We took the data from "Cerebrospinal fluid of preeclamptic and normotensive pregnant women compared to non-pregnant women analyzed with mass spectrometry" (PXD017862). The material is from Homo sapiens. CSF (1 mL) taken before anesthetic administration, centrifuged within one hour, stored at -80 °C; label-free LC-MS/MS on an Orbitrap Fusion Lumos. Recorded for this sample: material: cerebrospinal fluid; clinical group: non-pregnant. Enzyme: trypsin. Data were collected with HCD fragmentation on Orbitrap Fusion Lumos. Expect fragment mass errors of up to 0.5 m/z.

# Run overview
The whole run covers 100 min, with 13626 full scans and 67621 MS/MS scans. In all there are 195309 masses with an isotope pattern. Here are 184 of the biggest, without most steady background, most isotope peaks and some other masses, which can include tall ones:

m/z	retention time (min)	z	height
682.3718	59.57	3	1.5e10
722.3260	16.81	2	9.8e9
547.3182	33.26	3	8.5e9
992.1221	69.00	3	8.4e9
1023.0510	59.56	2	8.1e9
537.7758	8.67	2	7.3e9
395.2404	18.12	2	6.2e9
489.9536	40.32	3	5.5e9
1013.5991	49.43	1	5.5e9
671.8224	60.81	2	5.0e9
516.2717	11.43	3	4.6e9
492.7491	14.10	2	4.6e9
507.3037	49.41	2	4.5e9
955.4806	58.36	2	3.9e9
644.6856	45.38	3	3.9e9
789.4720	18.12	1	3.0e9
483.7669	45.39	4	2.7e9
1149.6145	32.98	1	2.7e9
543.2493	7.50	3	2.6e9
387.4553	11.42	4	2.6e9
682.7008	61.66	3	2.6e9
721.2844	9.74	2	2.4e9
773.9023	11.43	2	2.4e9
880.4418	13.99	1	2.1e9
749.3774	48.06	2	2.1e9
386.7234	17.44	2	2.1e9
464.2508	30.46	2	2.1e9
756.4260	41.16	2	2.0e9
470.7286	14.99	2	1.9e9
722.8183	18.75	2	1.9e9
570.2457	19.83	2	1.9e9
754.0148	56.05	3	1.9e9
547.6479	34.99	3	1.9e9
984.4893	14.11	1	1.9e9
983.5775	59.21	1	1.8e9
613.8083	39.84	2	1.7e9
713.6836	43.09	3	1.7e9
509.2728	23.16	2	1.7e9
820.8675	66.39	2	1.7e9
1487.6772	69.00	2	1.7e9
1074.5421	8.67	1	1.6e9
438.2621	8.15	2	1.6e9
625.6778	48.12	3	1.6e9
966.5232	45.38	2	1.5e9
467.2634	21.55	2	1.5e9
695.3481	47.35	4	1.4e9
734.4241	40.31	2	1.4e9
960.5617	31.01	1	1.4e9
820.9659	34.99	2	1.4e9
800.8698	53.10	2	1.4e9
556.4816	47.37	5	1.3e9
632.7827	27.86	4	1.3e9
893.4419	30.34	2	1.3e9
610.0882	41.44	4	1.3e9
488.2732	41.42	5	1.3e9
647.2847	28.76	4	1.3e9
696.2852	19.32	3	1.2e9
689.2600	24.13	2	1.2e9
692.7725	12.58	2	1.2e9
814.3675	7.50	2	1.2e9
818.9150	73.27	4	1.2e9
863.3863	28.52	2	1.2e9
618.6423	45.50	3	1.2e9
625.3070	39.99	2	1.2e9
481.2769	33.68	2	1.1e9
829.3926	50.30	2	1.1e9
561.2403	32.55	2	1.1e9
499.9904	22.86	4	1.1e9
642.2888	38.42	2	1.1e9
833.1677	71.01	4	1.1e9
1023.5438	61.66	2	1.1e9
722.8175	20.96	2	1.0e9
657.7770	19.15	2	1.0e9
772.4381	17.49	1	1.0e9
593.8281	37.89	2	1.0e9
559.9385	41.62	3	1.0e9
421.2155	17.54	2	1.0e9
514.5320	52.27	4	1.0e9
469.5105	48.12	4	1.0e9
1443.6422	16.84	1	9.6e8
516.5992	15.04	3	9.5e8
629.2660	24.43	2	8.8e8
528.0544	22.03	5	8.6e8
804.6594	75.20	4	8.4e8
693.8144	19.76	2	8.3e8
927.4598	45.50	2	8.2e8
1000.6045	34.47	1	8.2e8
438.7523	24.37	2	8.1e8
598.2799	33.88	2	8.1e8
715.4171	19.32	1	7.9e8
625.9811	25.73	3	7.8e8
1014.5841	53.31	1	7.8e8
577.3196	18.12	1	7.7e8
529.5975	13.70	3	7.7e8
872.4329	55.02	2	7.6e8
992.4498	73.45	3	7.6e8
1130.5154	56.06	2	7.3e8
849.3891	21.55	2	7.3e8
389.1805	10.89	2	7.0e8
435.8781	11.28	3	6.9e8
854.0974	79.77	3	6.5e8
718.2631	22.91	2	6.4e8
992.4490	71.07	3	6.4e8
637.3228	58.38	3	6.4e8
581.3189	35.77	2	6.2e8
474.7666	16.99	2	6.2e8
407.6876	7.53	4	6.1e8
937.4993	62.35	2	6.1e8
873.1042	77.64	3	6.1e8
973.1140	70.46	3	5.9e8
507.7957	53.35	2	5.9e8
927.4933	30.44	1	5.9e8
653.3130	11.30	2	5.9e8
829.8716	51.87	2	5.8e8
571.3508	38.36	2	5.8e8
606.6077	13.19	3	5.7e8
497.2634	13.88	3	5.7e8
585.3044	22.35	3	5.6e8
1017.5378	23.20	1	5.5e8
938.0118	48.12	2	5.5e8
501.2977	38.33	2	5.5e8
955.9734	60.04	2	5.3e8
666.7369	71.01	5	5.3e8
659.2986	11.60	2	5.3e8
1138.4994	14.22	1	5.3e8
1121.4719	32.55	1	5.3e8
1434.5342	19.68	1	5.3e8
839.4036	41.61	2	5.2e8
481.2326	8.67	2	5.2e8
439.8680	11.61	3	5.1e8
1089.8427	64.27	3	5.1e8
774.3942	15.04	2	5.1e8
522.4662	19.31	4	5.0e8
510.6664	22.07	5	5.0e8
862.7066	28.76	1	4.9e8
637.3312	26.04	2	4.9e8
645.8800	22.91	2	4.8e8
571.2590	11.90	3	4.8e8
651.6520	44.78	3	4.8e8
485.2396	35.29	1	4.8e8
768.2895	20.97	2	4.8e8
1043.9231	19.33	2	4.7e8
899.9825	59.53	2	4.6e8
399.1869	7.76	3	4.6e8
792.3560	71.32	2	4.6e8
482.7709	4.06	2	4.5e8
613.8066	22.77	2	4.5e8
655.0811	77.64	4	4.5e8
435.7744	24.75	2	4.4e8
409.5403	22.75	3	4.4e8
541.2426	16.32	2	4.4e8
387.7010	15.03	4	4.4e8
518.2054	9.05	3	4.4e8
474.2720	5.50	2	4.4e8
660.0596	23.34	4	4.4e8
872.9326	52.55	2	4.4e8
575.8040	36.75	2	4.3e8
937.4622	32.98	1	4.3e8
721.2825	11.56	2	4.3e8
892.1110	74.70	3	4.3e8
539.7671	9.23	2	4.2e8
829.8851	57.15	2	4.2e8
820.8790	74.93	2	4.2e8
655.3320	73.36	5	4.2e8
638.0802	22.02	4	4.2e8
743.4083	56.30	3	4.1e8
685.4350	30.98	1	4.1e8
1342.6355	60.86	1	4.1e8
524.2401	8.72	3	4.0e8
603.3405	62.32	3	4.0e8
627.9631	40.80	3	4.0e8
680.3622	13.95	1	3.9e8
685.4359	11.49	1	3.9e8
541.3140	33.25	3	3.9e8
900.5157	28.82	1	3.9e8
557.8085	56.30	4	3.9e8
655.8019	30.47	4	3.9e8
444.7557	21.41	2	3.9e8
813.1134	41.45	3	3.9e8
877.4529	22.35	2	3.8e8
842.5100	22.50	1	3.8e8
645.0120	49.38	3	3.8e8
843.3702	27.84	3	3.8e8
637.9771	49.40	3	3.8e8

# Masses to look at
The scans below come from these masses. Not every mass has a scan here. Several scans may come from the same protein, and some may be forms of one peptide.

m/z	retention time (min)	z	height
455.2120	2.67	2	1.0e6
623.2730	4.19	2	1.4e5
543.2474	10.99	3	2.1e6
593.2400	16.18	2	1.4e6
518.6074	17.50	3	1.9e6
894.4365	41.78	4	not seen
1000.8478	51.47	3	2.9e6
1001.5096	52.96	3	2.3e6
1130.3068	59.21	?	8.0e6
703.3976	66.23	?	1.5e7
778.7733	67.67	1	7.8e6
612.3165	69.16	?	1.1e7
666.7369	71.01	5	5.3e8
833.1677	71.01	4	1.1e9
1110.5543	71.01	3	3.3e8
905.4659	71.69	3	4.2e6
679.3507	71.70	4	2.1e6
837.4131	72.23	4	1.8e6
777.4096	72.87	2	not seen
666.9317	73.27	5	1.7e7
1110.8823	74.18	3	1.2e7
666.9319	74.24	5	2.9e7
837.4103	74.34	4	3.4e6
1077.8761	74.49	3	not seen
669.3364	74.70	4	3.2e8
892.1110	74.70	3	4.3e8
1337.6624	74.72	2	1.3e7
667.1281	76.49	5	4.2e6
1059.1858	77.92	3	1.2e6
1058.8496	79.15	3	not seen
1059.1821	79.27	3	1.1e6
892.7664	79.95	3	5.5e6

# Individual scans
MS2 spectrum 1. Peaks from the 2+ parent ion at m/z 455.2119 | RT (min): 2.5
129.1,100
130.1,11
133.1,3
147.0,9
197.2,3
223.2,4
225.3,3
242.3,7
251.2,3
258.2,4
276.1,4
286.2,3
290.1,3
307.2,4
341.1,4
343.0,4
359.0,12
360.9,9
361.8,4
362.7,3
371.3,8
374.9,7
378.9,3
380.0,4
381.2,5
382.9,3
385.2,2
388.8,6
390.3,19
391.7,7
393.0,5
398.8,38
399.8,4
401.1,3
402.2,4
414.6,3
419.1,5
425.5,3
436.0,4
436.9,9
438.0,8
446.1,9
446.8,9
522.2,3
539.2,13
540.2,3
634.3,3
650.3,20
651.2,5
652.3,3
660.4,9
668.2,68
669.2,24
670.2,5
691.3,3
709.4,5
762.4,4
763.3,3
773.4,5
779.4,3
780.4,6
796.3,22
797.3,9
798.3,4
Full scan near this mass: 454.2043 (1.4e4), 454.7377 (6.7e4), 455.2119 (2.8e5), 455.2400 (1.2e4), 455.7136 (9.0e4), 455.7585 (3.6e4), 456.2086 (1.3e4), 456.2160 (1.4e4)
Putative IDs:
1) QEIC[+57.0215]TMK: 0.65
2) QIEC[+57.0215]TMK: 0.20
Ions assigned (first sequence):
mz,ion
129.1,y1-H2O
147.0,y1
446.1,prec-H2O^2
522.2,y4-NH3
539.2,y4
540.2,y4 iso1
634.3,y5-H2O

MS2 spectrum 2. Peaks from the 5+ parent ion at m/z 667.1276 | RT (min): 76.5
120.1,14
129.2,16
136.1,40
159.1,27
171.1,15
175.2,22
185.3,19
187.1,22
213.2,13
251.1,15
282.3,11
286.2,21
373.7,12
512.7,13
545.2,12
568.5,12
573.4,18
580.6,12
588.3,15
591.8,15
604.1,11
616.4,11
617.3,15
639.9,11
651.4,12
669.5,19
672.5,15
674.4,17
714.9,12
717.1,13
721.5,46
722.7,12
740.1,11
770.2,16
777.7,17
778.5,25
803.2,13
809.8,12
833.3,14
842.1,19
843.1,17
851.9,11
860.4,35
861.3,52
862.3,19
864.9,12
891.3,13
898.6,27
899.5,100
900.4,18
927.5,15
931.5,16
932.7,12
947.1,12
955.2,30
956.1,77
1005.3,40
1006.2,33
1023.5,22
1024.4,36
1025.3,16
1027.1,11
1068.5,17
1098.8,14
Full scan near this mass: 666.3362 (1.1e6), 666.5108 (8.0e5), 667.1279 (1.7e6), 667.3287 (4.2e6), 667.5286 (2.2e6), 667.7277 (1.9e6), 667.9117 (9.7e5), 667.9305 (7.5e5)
Putative IDs:
1) RMPC[+57.0215]AEDYLSVVLN[+0.9840]Q[+0.9840]LC[+57.0215]VLHEKTPVSDR: 0.60
Ions assigned:
mz,ion
129.2,a1
136.1,immonium Y
175.2,y1
545.2,b4
573.4,y5
588.3,a5
616.4,b5
674.4,y6
842.1,y14^2
860.4,b7
899.5,y15^2
931.5,y8
956.1,y16^2
1005.3,y17^2
1023.5,b8
1068.5,y9
1098.8,y19^2

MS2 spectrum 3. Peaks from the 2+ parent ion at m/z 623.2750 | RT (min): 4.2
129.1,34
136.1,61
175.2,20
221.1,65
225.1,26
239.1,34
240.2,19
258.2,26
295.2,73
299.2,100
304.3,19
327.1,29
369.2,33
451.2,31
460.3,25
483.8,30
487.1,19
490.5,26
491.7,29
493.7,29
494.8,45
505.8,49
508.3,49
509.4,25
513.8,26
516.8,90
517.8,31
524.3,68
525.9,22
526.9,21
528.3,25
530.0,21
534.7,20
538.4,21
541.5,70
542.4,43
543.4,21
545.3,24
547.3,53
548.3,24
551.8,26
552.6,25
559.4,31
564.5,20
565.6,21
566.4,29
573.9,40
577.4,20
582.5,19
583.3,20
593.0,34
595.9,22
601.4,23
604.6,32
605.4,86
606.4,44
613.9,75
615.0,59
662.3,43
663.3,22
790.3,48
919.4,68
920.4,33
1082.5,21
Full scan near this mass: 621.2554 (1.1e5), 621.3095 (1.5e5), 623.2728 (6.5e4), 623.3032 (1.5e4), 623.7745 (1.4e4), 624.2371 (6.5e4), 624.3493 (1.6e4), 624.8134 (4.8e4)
Putative IDs:
1) YYEKDQ[+0.9840]NER: 0.60
2) YYEKDQN[+0.9840]ER: 0.40
Ions assigned (first sequence):
mz,ion
175.2,y1
299.2,a2
304.3,y2
327.1,b2
460.3,y7^2
547.3,y4
548.3,y4 iso1
662.3,y5
663.3,y5 iso1
790.3,y6
919.4,y7
920.4,y7 iso1
1082.5,y8

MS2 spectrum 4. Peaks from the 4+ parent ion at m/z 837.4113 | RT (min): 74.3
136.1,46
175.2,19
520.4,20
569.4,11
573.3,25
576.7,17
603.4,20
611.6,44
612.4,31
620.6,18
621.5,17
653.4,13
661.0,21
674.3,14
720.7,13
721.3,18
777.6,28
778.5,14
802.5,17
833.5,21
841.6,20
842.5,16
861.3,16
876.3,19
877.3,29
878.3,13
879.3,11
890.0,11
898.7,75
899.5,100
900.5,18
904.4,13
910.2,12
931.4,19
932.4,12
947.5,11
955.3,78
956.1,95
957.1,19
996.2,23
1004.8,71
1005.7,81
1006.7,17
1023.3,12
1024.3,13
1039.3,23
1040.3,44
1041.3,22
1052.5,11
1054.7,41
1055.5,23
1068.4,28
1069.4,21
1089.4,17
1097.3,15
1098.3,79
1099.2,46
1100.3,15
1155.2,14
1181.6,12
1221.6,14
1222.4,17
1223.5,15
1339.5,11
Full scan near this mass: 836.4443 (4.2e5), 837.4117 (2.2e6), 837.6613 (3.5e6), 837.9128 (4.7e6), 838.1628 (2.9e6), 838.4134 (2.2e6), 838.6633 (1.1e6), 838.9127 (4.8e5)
Putative IDs:
1) RM[+15.9949]PC[+57.0215]AEDYLSVVLN[+0.9840]QLC[+57.0215]VLHEKTPVSDR: 0.55
2) RM[+15.9949]PC[+57.0215]AEDYLSVVLNQ[+0.9840]LC[+57.0215]VLHEKTPVSDR: 0.15
3) RMP[+15.9949]C[+57.0215]AEDYLSVVLN[+0.9840]QLC[+57.0215]VLHEKTPVSDR: 0.10
Ions assigned (first sequence):
mz,ion
136.1,immonium Y
175.2,y1
520.4,b8^2
573.3,y5
576.7,b9^2
674.3,y6
777.6,y13^2
802.5,y7
833.5,b14^2
841.6,y14^2
876.3,b7
898.7,y15^2
931.4,y8
932.4,y8 iso1
955.3,y16^2
996.2,y17-H2O^2
1004.8,y17^2
1039.3,b8
1054.7,y18^2
1068.4,y9
1069.4,y9 iso1
1098.3,y19^2
1181.6,y10
1222.4,b10-NH3
1223.5,b10-NH3 iso1

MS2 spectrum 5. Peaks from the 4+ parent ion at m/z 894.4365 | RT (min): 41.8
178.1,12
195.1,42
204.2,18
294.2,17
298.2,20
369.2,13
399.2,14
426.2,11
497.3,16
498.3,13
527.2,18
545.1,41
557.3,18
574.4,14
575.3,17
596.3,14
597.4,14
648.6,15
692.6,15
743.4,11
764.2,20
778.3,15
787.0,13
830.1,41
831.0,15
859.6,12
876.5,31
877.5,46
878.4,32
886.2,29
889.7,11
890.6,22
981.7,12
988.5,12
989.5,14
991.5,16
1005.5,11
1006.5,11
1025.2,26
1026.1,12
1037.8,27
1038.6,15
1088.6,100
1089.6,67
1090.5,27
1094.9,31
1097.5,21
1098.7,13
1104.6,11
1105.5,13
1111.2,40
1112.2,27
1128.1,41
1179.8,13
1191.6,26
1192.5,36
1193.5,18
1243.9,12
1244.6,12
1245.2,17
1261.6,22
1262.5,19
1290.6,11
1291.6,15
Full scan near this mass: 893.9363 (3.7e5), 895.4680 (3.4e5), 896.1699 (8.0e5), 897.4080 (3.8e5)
Putative IDs:
1) GHVGQDRVDFGQTEPHTVLFHEPGSSSVWVGGR: 0.90
Ions assigned:
mz,ion
195.1,b2
294.2,b3
545.1,y11^2
557.3,y5-NH3
574.4,y5
743.4,y7-NH3
787.0,b21^3
830.1,b22^3
991.5,y10
1025.2,y19^2
1037.8,b19^2
1088.6,y11
1094.9,y30^3
1111.2,b20^2
1179.8,b21^2

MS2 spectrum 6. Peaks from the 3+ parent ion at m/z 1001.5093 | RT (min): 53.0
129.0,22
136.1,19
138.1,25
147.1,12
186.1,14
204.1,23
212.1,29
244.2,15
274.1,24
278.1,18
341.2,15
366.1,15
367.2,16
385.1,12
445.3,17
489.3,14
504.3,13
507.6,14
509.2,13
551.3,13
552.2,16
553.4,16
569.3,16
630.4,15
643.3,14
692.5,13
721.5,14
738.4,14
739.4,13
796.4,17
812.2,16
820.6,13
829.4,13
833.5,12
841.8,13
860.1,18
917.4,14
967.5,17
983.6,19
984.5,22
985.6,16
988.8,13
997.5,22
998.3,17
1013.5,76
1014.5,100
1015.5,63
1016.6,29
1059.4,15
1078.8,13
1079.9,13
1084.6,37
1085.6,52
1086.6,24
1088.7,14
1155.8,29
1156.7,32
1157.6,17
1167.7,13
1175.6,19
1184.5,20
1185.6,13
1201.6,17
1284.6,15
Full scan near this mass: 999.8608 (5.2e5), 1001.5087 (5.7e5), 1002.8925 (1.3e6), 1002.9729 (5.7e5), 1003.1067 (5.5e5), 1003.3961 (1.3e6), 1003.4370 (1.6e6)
Putative IDs:
1) YNPNPDQ[+0.9840]SVSVTVTTNQAAPSSIALVQAK isolated at M+1: 0.75
2) YNPNPDQSVSVTVTTNQ[+0.9840]AAPSSIALVQAK isolated at M+1: 0.10
Ions assigned (first sequence):
mz,ion
136.1,immonium Y
147.1,y1
278.1,b2
445.3,y4
489.3,b4
829.4,y8
860.1,b16^2
917.4,b8
1013.5,y10
1084.6,y11
1155.8,y12
1184.5,b11-H2O
1185.6,b11-H2O iso1

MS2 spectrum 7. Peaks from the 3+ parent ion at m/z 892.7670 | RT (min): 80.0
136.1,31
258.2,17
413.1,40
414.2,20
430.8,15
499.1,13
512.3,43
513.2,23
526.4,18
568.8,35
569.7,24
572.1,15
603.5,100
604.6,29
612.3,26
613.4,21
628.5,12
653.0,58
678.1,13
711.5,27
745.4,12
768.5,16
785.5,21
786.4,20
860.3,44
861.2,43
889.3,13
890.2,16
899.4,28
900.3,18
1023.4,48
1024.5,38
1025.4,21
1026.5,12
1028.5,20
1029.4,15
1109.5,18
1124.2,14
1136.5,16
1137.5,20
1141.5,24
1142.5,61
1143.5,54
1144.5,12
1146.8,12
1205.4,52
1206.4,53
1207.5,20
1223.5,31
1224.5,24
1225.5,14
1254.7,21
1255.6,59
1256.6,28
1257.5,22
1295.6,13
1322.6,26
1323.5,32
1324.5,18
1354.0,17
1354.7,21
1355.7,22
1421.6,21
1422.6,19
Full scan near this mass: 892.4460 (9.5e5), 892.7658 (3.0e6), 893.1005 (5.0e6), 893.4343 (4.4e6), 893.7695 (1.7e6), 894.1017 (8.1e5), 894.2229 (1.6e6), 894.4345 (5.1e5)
Putative IDs: unknown

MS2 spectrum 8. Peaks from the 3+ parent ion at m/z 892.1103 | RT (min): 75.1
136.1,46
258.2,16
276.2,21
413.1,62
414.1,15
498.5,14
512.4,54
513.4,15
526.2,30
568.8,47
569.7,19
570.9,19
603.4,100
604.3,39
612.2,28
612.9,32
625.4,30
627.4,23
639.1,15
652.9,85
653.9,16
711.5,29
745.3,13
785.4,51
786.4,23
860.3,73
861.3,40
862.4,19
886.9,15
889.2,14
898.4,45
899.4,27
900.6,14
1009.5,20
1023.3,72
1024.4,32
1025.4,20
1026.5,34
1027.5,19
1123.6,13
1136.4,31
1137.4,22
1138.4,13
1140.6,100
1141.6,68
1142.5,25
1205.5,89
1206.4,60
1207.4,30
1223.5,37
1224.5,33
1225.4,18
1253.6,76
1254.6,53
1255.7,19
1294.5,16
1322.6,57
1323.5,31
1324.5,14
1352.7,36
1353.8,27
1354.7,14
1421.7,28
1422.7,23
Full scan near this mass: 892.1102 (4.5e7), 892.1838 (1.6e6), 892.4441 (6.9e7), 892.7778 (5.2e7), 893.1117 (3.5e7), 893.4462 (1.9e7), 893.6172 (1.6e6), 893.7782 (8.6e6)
Putative IDs:
1) RMPC[+57.0215]AEDYLSVVLNQLC[+57.0215]VLHEK: 0.99
Ions assigned:
mz,ion
136.1,immonium Y
258.2,y2-H2O
276.2,y2
413.1,y3
414.1,y3 iso1
512.4,b8^2
526.2,y4
568.8,b9^2
570.9,y9^2
612.2,b10^2
625.4,y5
627.4,y10^2
652.9,b11-H2O^2
711.5,b12^2
745.3,b6
785.4,y6
786.4,y6 iso1
860.3,b7
861.3,b7 iso1
889.2,b15^2
898.4,y7
899.4,y7 iso1
1009.5,y8-NH3
1023.3,b8
1024.4,b8 iso1
1026.5,y8
1027.5,y8 iso1
1123.6,y9-NH3
1136.4,b9
1137.4,b9 iso1
1140.6,y9
1141.6,y9 iso1
1205.5,b10-H2O
1206.4,b10-H2O iso1
1223.5,b10
1224.5,b10 iso1
1253.6,y10
1254.6,y10 iso1
1322.6,b11
1323.5,b11 iso1
1352.7,y11
1353.8,y11 iso1
1421.7,b12
1422.7,b12 iso1

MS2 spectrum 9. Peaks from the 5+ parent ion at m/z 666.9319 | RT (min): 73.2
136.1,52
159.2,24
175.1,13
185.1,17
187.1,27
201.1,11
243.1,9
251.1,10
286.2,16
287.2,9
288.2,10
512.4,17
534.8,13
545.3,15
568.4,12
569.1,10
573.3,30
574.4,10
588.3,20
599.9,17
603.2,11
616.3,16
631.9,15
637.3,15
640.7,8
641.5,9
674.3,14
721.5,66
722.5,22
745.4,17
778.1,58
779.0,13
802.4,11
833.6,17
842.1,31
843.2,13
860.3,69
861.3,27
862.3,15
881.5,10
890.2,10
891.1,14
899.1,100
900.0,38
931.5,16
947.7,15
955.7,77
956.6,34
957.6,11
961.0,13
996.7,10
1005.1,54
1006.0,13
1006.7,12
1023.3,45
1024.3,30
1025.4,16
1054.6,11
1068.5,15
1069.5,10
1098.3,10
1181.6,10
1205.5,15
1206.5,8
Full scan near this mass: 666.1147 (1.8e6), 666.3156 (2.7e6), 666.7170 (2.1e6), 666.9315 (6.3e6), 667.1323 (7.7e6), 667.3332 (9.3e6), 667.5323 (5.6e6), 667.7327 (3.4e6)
Putative IDs:
1) RMPC[+57.0215]AEDYLSVVLNQ[+0.9840]LC[+57.0215]VLHEKTPVSDR: 0.20
2) RMPC[+57.0215]AEDYLSVVLN[+0.9840]QLC[+57.0215]VLHEKTPVSDR: 0.05
Ions assigned (first sequence):
mz,ion
136.1,immonium Y
175.1,y1
288.2,b2
512.4,b8^2
534.8,y9^2
545.3,b4
573.3,y5
574.4,y5 iso1
588.3,a5
599.9,y15^3
616.3,b5
674.3,y6
745.4,b6
802.4,y7
842.1,y14^2
860.3,b7
861.3,b7 iso1
899.1,y15^2
931.5,y8
955.7,y16^2
1005.1,y17^2
1023.3,b8
1024.3,b8 iso1
1054.6,y18^2
1068.5,y9
1069.5,y9 iso1
1098.3,y19^2
1181.6,y10
1205.5,b10-H2O

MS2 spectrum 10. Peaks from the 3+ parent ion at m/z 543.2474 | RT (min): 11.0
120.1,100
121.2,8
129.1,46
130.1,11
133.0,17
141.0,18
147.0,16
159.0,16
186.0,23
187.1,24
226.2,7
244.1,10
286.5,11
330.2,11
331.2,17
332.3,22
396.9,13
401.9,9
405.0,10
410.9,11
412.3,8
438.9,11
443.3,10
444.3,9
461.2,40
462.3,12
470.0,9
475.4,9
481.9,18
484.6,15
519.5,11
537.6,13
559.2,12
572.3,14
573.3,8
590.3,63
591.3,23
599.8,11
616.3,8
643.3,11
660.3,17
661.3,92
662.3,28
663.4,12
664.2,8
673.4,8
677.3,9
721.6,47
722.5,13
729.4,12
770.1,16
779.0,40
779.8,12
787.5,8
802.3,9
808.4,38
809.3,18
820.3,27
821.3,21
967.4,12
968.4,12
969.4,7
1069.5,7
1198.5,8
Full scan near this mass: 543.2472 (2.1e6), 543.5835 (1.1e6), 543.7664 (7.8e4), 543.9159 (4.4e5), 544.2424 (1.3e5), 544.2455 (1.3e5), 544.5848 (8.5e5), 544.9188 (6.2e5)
Putative IDs:
1) ADDKETC[+57.0215]FAEEGKK: 0.99
Ions assigned:
mz,ion
120.1,immonium F
129.1,y1-H2O
147.0,y1
159.0,a2
187.1,b2
332.3,y3
401.9,b7-H2O^2
405.0,y7^2
410.9,b7^2
412.3,b4-H2O
443.3,y4-H2O or y11^3
461.2,y4
462.3,y4 iso1
475.4,b8-H2O^2 or y12-H2O^3
484.6,b8^2 or y8^2
537.6,prec-H2O^3
559.2,b5
572.3,y5-H2O
590.3,y5
591.3,y5 iso1
599.8,y10^2
643.3,b6-NH3 or y6-H2O
660.3,b6
661.3,y6
662.3,y6 iso1
677.3,b12^2
721.6,y12^2
779.0,y13^2
808.4,y7
809.3,y7 iso1
820.3,b7
967.4,b8
968.4,y8
969.4,y8 iso1
1069.5,y9
1198.5,y10

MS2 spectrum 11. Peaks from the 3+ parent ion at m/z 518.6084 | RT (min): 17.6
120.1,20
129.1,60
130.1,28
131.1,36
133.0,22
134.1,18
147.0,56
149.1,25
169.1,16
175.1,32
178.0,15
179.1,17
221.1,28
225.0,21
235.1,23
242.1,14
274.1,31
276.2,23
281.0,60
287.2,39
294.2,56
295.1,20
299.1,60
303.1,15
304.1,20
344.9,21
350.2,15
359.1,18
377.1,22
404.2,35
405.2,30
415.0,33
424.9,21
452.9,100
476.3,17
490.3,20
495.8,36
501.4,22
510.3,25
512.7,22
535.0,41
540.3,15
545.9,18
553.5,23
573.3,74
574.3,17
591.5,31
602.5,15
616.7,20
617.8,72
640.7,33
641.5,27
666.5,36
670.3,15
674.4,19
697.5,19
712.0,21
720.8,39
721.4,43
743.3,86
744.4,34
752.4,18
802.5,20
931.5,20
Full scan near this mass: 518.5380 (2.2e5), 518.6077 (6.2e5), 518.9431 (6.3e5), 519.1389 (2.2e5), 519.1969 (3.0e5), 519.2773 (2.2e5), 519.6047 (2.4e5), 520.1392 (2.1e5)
Putative IDs:
1) LC[+57.0215]VLHEKTPVSDR: 0.99
Ions assigned:
mz,ion
175.1,y1
274.1,b2
287.2,y5^2
359.1,y3-H2O
377.1,y3
476.3,y4
512.7,prec-H2O^3
535.0,y9^2
573.3,y5
574.3,y5 iso1
591.5,y10^2
640.7,y11^2
674.4,y6
721.4,y12^2
752.4,b6
802.5,y7
931.5,y8

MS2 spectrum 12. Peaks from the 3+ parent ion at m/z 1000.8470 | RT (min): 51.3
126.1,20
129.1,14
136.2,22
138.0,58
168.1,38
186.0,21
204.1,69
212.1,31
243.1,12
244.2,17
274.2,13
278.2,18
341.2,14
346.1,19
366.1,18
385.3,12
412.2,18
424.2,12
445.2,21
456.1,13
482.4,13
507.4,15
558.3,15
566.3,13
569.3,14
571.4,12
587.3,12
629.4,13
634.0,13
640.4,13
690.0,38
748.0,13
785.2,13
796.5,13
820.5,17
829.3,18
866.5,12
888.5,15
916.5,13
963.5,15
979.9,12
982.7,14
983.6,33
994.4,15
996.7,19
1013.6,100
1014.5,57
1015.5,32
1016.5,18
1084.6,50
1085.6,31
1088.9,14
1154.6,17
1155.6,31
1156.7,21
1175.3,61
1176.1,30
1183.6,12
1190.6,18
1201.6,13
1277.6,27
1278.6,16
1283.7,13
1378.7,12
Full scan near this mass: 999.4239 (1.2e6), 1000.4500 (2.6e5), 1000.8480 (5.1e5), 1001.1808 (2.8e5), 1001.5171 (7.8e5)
Putative IDs:
1) YNPNPDQSVSVTVTTNQAAPSSIALVQAK: 0.90
Ions assigned:
mz,ion
129.1,y1-H2O
278.2,b2
346.1,y3
445.2,y4
507.4,y10^2
558.3,y5
629.4,y6
829.3,b7
916.5,y9
994.4,b19^2
1013.6,y10
1014.5,y10 iso1
1084.6,y11
1085.6,y11 iso1
1155.6,y12
1156.7,y12 iso1
1201.6,b11
1283.7,y13

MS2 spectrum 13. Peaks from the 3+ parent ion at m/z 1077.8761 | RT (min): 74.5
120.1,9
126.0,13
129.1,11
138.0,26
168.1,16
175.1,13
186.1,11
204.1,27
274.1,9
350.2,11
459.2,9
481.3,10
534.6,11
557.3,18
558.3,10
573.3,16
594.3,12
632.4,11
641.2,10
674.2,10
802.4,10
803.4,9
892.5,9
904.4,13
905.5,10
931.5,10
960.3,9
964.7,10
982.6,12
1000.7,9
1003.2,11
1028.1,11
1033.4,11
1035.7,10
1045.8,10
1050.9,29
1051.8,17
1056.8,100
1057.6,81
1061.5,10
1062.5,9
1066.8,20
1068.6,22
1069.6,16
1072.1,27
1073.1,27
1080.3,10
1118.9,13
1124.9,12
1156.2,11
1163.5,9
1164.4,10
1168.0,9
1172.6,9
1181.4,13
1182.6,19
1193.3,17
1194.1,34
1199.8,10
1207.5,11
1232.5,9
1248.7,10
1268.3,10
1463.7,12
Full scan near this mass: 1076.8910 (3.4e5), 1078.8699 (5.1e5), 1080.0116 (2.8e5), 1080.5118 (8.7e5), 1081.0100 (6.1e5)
Compared with scan 11, this peptide measures about 1677.80 Da heavier. Recurring here: scan 11's y1, y5, y6, y7 and y8.
Putative IDs:
1) RM[+15.9949]PCAEDYLSVVLNQLCVLHEKTPVSDR: 0.75
2) RMP[+15.9949]CAEDYLSVVLNQLCVLHEKTPVSDR: 0.15
Ions assigned (first sequence):
mz,ion
129.1,a1
175.1,y1
459.2,y4-NH3
557.3,b5-H2O
573.3,y5
641.2,b11^2 or y11^2
674.2,y6
802.4,y7
931.5,y8
1068.6,y9
1069.6,y9 iso1
1072.1,prec-H2O^3
1182.6,b10
1207.5,y21^2

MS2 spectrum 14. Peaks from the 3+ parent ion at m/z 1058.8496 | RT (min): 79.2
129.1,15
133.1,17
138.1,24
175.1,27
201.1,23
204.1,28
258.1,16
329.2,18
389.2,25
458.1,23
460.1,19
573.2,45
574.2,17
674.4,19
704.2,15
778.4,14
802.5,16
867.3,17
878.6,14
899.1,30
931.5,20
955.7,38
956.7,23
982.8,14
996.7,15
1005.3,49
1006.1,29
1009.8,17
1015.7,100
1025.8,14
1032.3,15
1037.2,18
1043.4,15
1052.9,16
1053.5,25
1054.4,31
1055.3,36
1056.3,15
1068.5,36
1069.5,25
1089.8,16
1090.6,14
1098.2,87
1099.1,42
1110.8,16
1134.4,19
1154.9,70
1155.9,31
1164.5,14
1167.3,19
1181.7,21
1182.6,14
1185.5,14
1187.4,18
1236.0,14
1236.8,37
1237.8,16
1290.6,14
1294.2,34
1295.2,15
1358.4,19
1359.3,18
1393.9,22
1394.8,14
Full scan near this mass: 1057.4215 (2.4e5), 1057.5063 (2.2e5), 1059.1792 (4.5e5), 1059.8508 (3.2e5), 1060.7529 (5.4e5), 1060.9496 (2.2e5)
Compared with scan 11, this peptide measures about 1620.72 Da heavier. Recurring here: that scan's y1, y5, y6, y7 and y8.
Putative IDs:
1) MPC[+57.0215]AEDYLSVVLNQ[+0.9840]LC[+57.0215]VLHEKTPVSDR: 0.50
2) MPC[+57.0215]AEDYLSVVLN[+0.9840]QLC[+57.0215]VLHEKTPVSDR: 0.40
Ions assigned (first sequence):
mz,ion
175.1,y1
201.1,a2
389.2,b3
460.1,b4
573.2,y5
574.2,y5 iso1
674.4,y6
704.2,b6
802.5,y7
867.3,b7
899.1,y15^2
931.5,y8
955.7,y16^2
1005.3,y17^2
1052.9,prec-H2O^3
1054.4,b18^2 or y18^2
1068.5,y9
1069.5,y9 iso1
1098.2,y19^2
1154.9,y20^2
1164.5,y10-NH3
1181.7,y10
1182.6,y10 iso1
1187.4,b20^2
1236.0,y21^2
1358.4,y23^2
1393.9,y24^2

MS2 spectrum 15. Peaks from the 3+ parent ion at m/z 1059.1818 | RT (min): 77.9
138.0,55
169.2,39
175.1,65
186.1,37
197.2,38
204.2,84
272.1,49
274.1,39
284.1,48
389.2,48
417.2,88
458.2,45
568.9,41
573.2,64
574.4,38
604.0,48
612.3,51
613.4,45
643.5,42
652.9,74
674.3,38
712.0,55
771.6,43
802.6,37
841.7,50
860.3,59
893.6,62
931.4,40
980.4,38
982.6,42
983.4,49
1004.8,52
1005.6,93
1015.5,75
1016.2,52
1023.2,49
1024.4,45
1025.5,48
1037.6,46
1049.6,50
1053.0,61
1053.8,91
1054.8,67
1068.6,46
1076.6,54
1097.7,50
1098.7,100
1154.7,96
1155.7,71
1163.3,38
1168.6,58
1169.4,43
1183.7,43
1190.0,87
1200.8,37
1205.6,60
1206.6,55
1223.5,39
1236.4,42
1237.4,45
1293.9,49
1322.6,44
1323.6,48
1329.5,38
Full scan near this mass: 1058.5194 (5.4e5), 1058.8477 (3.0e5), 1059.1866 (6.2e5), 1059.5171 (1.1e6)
Putative IDs:
1) MPC[+57.0215]AEDYLSVVLN[+0.9840]QLC[+57.0215]VLHEKTPVSDR isolated at M+1: 0.80
2) MPC[+57.0215]AEDYLSVVLNQ[+0.9840]LC[+57.0215]VLHEKTPVSDR isolated at M+1: 0.10
Ions assigned (first sequence):
mz,ion
175.1,y1
389.2,b3
573.2,y5
674.3,y6
802.6,y7
841.7,y14^2
931.4,y8
980.4,b8
1015.5,y26^3
1053.0,prec-H2O^3
1068.6,y9
1154.7,y20^2
1236.4,y21^2
1293.9,y22^2

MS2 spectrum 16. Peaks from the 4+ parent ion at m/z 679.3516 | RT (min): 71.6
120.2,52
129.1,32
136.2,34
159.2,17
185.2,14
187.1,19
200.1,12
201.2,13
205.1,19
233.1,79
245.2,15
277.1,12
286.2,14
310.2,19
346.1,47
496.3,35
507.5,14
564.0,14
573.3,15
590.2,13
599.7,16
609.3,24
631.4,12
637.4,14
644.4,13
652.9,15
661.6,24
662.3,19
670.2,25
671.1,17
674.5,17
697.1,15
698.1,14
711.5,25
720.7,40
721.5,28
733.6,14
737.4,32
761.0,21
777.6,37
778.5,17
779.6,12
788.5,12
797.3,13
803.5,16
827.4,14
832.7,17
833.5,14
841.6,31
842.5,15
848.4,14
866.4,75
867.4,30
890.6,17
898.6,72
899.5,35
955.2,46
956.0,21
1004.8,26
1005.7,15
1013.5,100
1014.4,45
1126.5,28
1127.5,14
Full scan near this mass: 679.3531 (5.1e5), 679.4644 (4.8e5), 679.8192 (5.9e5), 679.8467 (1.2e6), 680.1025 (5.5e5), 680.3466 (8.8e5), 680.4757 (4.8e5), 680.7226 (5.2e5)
Putative IDs:
1) EDYLSVVLNQLC[+57.0215]VLHEKTPVSDR: 0.90
Ions assigned:
mz,ion
136.2,immonium Y
245.2,b2
573.3,y5
590.2,b5-H2O
599.7,y15^3
670.2,y17^3
674.5,y6
720.7,y12^2
777.6,y13^2
841.6,y14^2
898.6,y15^2
955.2,y16^2
1004.8,y17^2

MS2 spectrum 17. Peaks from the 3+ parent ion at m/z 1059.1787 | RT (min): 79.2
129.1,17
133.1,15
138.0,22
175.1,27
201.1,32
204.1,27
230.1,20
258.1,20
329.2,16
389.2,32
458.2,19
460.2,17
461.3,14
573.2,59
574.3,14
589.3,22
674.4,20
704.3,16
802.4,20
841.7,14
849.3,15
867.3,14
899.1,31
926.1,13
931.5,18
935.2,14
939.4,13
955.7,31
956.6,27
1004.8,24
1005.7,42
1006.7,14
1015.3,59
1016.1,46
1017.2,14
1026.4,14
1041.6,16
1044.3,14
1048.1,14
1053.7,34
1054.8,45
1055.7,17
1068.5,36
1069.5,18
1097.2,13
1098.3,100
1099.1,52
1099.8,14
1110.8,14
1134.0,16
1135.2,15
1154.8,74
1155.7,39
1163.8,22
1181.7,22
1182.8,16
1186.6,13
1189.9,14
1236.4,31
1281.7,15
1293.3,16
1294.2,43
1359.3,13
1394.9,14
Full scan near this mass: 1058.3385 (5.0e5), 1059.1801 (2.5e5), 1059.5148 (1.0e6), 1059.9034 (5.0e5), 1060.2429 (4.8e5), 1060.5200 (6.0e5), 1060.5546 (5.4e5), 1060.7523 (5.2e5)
Putative IDs:
1) MPC[+57.0215]AEDYLSVVLN[+0.9840]QLC[+57.0215]VLHEKTPVSDR isolated at M+1: 0.70
2) MPC[+57.0215]AEDYLSVVLNQ[+0.9840]LC[+57.0215]VLHEKTPVSDR isolated at M+1: 0.10
3) MPC[+57.0215]AEDYLSVVLN[+0.9840]Q[+0.9840]LC[+57.0215]VLHEKTPVSDR: 0.10
Ions assigned (first sequence):
mz,ion
175.1,y1
201.1,a2
389.2,b3
458.2,y4-H2O
460.2,b4
573.2,y5
574.3,y5 iso1
589.3,b5
674.4,y6
704.3,b6
802.4,y7
841.7,y14^2
849.3,b7-H2O
867.3,b7
899.1,y15^2
931.5,y8
955.7,y16^2
1004.8,y17^2
1015.3,y26^3
1054.8,y18^2
1068.5,y9
1069.5,y9 iso1
1098.3,y19^2
1154.8,y20^2
1181.7,y10
1182.8,y10 iso1
1236.4,y21^2

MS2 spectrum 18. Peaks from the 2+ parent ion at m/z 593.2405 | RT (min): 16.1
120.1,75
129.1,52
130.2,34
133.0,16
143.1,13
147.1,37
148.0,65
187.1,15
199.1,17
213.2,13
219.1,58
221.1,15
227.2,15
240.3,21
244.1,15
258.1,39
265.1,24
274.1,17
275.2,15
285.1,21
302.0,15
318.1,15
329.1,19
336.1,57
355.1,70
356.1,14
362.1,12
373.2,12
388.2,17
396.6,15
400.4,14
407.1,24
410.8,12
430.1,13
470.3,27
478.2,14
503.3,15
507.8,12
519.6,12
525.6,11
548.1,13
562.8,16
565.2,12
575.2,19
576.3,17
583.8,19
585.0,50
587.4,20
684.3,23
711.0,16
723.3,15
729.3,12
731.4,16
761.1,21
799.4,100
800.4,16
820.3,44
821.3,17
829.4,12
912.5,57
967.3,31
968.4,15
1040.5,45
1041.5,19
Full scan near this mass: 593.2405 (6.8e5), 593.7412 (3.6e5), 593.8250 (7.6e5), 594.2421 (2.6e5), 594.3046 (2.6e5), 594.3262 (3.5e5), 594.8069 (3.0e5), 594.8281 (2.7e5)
Relative to scan 10, the neutral mass is about 442.25 Da lighter. Recurring here: scan 10's b2, b7 and b8. Moved by the same mass: scan 10's y5 to 148.0 (y1 here), y6 to 219.1 (y2 here).
Putative IDs:
1) ADDKETC[+57.0215]FAE: 0.99
Ions assigned:
mz,ion
120.1,immonium F
148.0,y1
187.1,b2
219.1,y2
274.1,a3
302.0,b3
430.1,b4
585.0,prec-NH3^2
820.3,b7
821.3,b7 iso1
967.3,b8
968.4,b8 iso1

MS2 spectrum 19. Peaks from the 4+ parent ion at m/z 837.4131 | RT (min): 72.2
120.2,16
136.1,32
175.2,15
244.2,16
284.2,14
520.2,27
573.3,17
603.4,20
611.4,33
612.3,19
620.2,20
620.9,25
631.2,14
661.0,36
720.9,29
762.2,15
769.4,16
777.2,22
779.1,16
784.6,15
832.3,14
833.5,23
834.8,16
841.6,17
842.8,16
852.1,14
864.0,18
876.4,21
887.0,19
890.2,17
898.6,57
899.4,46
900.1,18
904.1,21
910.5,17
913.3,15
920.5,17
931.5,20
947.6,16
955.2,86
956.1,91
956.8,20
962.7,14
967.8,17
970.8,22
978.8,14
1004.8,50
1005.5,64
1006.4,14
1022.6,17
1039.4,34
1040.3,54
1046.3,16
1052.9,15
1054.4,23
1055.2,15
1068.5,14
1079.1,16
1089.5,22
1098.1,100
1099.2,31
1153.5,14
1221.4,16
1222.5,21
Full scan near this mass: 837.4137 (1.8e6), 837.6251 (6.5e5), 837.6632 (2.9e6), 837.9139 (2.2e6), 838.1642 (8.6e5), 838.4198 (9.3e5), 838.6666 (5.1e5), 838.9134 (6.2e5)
Relative to scan 16, this peptide measures about 632.25 Da heavier. The peaks in common include that scan's y5, y12^2, y14^2 and y16^2.
Putative IDs:
1) RM[+15.9949]PC[+57.0215]AEDYLSVVLN[+0.9840]QLC[+57.0215]VLHEKTPVSDR: 0.50
2) RM[+15.9949]PC[+57.0215]AEDYLSVVLNQ[+0.9840]LC[+57.0215]VLHEKTPVSDR: 0.25
3) RM[+15.9949]PC[+57.0215]AEDYLSVVLNQLC[+57.0215]VLHEKTPVSDR isolated at M+1: 0.10
Ions assigned (first sequence):
mz,ion
136.1,immonium Y
175.2,y1
520.2,b8^2
573.3,y5
720.9,y12^2
833.5,b14^2
841.6,y14^2
876.4,b7
931.5,y8
955.2,y16^2
1005.5,y17^2
1039.4,b8
1068.5,y9
1098.1,y19^2
1222.5,b10-NH3

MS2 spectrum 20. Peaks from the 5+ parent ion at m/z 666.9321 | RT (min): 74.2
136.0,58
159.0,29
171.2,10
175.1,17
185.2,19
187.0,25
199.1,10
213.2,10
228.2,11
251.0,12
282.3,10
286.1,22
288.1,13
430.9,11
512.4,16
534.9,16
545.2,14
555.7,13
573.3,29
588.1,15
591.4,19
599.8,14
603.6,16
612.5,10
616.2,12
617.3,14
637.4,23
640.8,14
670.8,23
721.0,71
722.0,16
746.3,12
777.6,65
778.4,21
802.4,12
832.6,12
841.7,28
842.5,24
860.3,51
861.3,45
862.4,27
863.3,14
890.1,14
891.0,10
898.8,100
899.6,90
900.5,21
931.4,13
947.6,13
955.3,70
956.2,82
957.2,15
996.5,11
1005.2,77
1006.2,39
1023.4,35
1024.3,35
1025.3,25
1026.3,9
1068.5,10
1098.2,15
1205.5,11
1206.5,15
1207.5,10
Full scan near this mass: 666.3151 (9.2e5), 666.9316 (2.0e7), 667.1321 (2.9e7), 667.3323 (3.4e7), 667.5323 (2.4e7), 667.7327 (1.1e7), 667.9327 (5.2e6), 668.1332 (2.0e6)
Against scan 16, the neutral mass is about 616.25 Da heavier. Recurring here: that scan's y5, y12^2, y13^2, y15^2, y15^3, y16^2 and y17^2.
Putative IDs:
1) RMPC[+57.0215]AEDYLSVVLNQ[+0.9840]LC[+57.0215]VLHEKTPVSDR: 0.55
2) RMPC[+57.0215]AEDYLSVVLN[+0.9840]QLC[+57.0215]VLHEKTPVSDR: 0.35
Ions assigned (first sequence):
mz,ion
136.0,immonium Y
175.1,y1
288.1,b2
430.9,b7^2
512.4,b8^2
534.9,y9^2
545.2,b4
573.3,y5
591.4,y10^2
599.8,y15^3
612.5,b10^2
616.2,b5
637.4,y16^3
640.8,y11^2
721.0,y12^2
777.6,y13^2
802.4,y7
860.3,b7
898.8,y15^2
931.4,y8
955.3,y16^2
1005.2,y17^2
1023.4,b8
1068.5,y9
1098.2,y19^2
1205.5,b10-H2O
1206.5,b10-NH3
1207.5,b10-NH3 iso1

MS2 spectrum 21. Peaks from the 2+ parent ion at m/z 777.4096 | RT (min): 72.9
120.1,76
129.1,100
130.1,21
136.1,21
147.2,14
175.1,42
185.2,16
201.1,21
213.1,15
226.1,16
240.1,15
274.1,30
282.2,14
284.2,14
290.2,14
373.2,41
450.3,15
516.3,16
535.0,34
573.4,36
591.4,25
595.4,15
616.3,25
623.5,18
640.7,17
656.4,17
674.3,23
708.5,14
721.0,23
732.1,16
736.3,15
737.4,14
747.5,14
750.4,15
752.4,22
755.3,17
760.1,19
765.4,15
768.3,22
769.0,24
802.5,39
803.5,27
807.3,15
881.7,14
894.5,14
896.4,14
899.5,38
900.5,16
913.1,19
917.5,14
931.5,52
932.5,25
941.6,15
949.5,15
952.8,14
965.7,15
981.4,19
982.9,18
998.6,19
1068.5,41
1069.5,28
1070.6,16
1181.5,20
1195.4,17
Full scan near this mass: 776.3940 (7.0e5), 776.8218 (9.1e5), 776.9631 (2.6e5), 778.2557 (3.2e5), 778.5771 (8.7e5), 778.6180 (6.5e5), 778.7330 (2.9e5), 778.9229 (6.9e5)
Same neutral mass as scan 11, at another charge, but 55 min later. The peaks in common include scan 11's y1, y5, y6, y7, y8, y9^2, y10^2 and y12^2.
Putative IDs:
1) LC[+57.0215]VLHEKTPVSDR: 0.99
Ions assigned:
mz,ion
175.1,y1
274.1,b2
290.2,y2
373.2,b3
535.0,y9^2
573.4,y5
591.4,y10^2
595.4,a5
674.3,y6
721.0,y12^2
752.4,b6
768.3,prec-H2O^2
802.5,y7
931.5,y8
932.5,y8 iso1
981.4,b8
1068.5,y9
1069.5,y9 iso1
1181.5,y10

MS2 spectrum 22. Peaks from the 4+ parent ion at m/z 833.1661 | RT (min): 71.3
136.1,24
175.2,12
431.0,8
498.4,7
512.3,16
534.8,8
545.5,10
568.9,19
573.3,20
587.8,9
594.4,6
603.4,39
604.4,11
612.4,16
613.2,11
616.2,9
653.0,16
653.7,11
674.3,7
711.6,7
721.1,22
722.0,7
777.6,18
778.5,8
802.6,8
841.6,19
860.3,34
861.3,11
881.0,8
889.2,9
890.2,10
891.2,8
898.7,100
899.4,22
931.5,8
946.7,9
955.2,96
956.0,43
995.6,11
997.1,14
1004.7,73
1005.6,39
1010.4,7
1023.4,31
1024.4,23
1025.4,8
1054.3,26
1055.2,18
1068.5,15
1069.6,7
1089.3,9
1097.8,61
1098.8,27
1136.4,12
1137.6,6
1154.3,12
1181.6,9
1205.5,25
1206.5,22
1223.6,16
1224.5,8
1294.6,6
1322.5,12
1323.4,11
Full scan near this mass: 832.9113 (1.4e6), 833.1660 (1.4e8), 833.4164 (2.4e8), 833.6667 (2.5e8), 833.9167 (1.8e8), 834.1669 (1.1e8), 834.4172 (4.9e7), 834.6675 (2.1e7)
Compared with scan 16, this peptide measures about 615.26 Da heavier. Recurring here: that scan's y5, y6, y12^2, y13^2, y14^2, y15^2, y16^2 and y17^2. Moved by the same mass: scan 16's b2 to 860.3 (b7 here).
Putative IDs:
1) RMPC[+57.0215]AEDYLSVVLNQLC[+57.0215]VLHEKTPVSDR: 0.99
Ions assigned:
mz,ion
136.1,immonium Y
175.2,y1
431.0,b7^2
512.3,b8^2
534.8,y9^2
568.9,b9^2
573.3,y5
612.4,b10^2
616.2,b5
674.3,y6
711.6,b12^2
721.1,y12^2
777.6,y13^2
802.6,y7
841.6,y14^2
860.3,b7
861.3,b7 iso1
889.2,b15^2
898.7,y15^2
931.5,y8
955.2,y16^2
995.6,y17-H2O^2 or a8
1004.7,y17^2
1023.4,b8
1024.4,b8 iso1
1054.3,y18^2
1068.5,y9
1069.6,y9 iso1
1097.8,y19^2
1136.4,b9
1137.6,b9 iso1
1154.3,y20^2
1181.6,y10
1205.5,b10-H2O
1206.5,b10-H2O iso1
1223.6,b10
1224.5,b10 iso1
1294.6,a11
1322.5,b11
1323.4,b11 iso1

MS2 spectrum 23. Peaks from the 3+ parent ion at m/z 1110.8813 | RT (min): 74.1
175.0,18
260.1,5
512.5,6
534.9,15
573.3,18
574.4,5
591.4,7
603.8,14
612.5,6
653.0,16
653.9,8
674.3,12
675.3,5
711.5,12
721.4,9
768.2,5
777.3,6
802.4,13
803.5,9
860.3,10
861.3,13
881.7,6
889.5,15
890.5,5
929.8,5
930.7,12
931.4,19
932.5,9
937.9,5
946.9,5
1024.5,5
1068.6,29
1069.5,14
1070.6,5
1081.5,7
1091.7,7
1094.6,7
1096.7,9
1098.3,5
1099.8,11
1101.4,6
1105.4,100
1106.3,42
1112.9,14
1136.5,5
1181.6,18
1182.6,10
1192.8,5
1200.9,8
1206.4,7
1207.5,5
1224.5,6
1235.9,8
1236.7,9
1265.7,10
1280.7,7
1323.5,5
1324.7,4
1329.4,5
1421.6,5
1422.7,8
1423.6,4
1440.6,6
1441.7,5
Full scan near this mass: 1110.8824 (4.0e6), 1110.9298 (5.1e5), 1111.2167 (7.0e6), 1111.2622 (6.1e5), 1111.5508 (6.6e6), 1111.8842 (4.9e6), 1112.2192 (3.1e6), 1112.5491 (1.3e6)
Putative IDs: unidentified

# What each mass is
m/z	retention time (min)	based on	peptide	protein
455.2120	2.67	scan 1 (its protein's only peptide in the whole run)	QEIC[+57.0215]TMK (uncertain)	ANKRD20A8P (or a close relative), if the peptide is right (rests on one peptide)
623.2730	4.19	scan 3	YYEKDQ[+0.9840]NER (site uncertain)	EPHA4
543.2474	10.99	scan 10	ADDKETC[+57.0215]FAEEGKK	ALB
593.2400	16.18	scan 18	ADDKETC[+57.0215]FAE	ALB
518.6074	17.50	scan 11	LC[+57.0215]VLHEKTPVSDR	ALB
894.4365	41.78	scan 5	GHVGQDRVDFGQTEPHTVLFHEPGSSSVWVGGR	SEMA7A
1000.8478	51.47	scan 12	YNPNPDQSVSVTVTTNQAAPSSIALVQAK	EPHA4
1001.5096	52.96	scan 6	YNPNPDQ[+0.9840]SVSVTVTTNQAAPSSIALVQAK isolated at M+1 (uncertain)	EPHA4
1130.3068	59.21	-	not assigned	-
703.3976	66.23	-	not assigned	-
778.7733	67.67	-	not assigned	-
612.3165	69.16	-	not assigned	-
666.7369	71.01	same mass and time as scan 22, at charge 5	RMPC[+57.0215]AEDYLSVVLNQLC[+57.0215]VLHEKTPVSDR	ALB
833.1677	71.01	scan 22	RMPC[+57.0215]AEDYLSVVLNQLC[+57.0215]VLHEKTPVSDR	ALB
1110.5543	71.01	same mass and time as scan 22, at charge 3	RMPC[+57.0215]AEDYLSVVLNQLC[+57.0215]VLHEKTPVSDR	ALB
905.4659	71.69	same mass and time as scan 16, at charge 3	EDYLSVVLNQLC[+57.0215]VLHEKTPVSDR	ALB
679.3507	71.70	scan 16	EDYLSVVLNQLC[+57.0215]VLHEKTPVSDR	ALB
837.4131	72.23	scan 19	RM[+15.9949]PC[+57.0215]AEDYLSVVLN[+0.9840]QLC[+57.0215]VLHEKTPVSDR (modification uncertain)	ALB
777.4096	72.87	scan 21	LC[+57.0215]VLHEKTPVSDR	ALB
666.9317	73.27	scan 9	RMPC[+57.0215]AEDYLSVVLNQ[+0.9840]LC[+57.0215]VLHEKTPVSDR (only a guess)	ALB, if the peptide is right
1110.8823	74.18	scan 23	not assigned	-
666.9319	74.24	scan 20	RMPC[+57.0215]AEDYLSVVLNQ[+0.9840]LC[+57.0215]VLHEKTPVSDR (site uncertain)	ALB
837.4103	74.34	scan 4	RM[+15.9949]PC[+57.0215]AEDYLSVVLN[+0.9840]QLC[+57.0215]VLHEKTPVSDR (uncertain)	ALB, if the peptide is right
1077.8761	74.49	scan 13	RM[+15.9949]PCAEDYLSVVLNQLCVLHEKTPVSDR (site uncertain)	ALB
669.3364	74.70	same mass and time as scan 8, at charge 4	RMPC[+57.0215]AEDYLSVVLNQLC[+57.0215]VLHEK	ALB
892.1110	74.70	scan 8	RMPC[+57.0215]AEDYLSVVLNQLC[+57.0215]VLHEK	ALB
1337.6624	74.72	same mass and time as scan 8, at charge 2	RMPC[+57.0215]AEDYLSVVLNQLC[+57.0215]VLHEK	ALB
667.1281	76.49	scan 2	RMPC[+57.0215]AEDYLSVVLN[+0.9840]Q[+0.9840]LC[+57.0215]VLHEKTPVSDR (uncertain)	ALB, if the peptide is right
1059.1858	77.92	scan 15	MPC[+57.0215]AEDYLSVVLN[+0.9840]QLC[+57.0215]VLHEKTPVSDR isolated at M+1 (uncertain)	ALB
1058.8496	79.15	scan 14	MPC[+57.0215]AEDYLSVVLNQ[+0.9840]LC[+57.0215]VLHEKTPVSDR (site uncertain)	ALB
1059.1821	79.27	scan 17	MPC[+57.0215]AEDYLSVVLN[+0.9840]QLC[+57.0215]VLHEKTPVSDR isolated at M+1 (uncertain)	ALB
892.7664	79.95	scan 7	not assigned	-

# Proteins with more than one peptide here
- Scans 3, 6 and 12: 2 peptides of Ephrin type-A receptor 4 (EPHA4, P54764). These scans cover residues 422-450 and 478-486 of its 986 residues.
- Scans 8, 10, 11, 13, 14, 15, 16, 17, 18, 19, 20, 21 and 22: 7 peptides of Albumin (ALB, P02768). These scans cover residues 469-496 and 585-598 of its 609 residues. Scans 2, 4 and 9 may belong here too.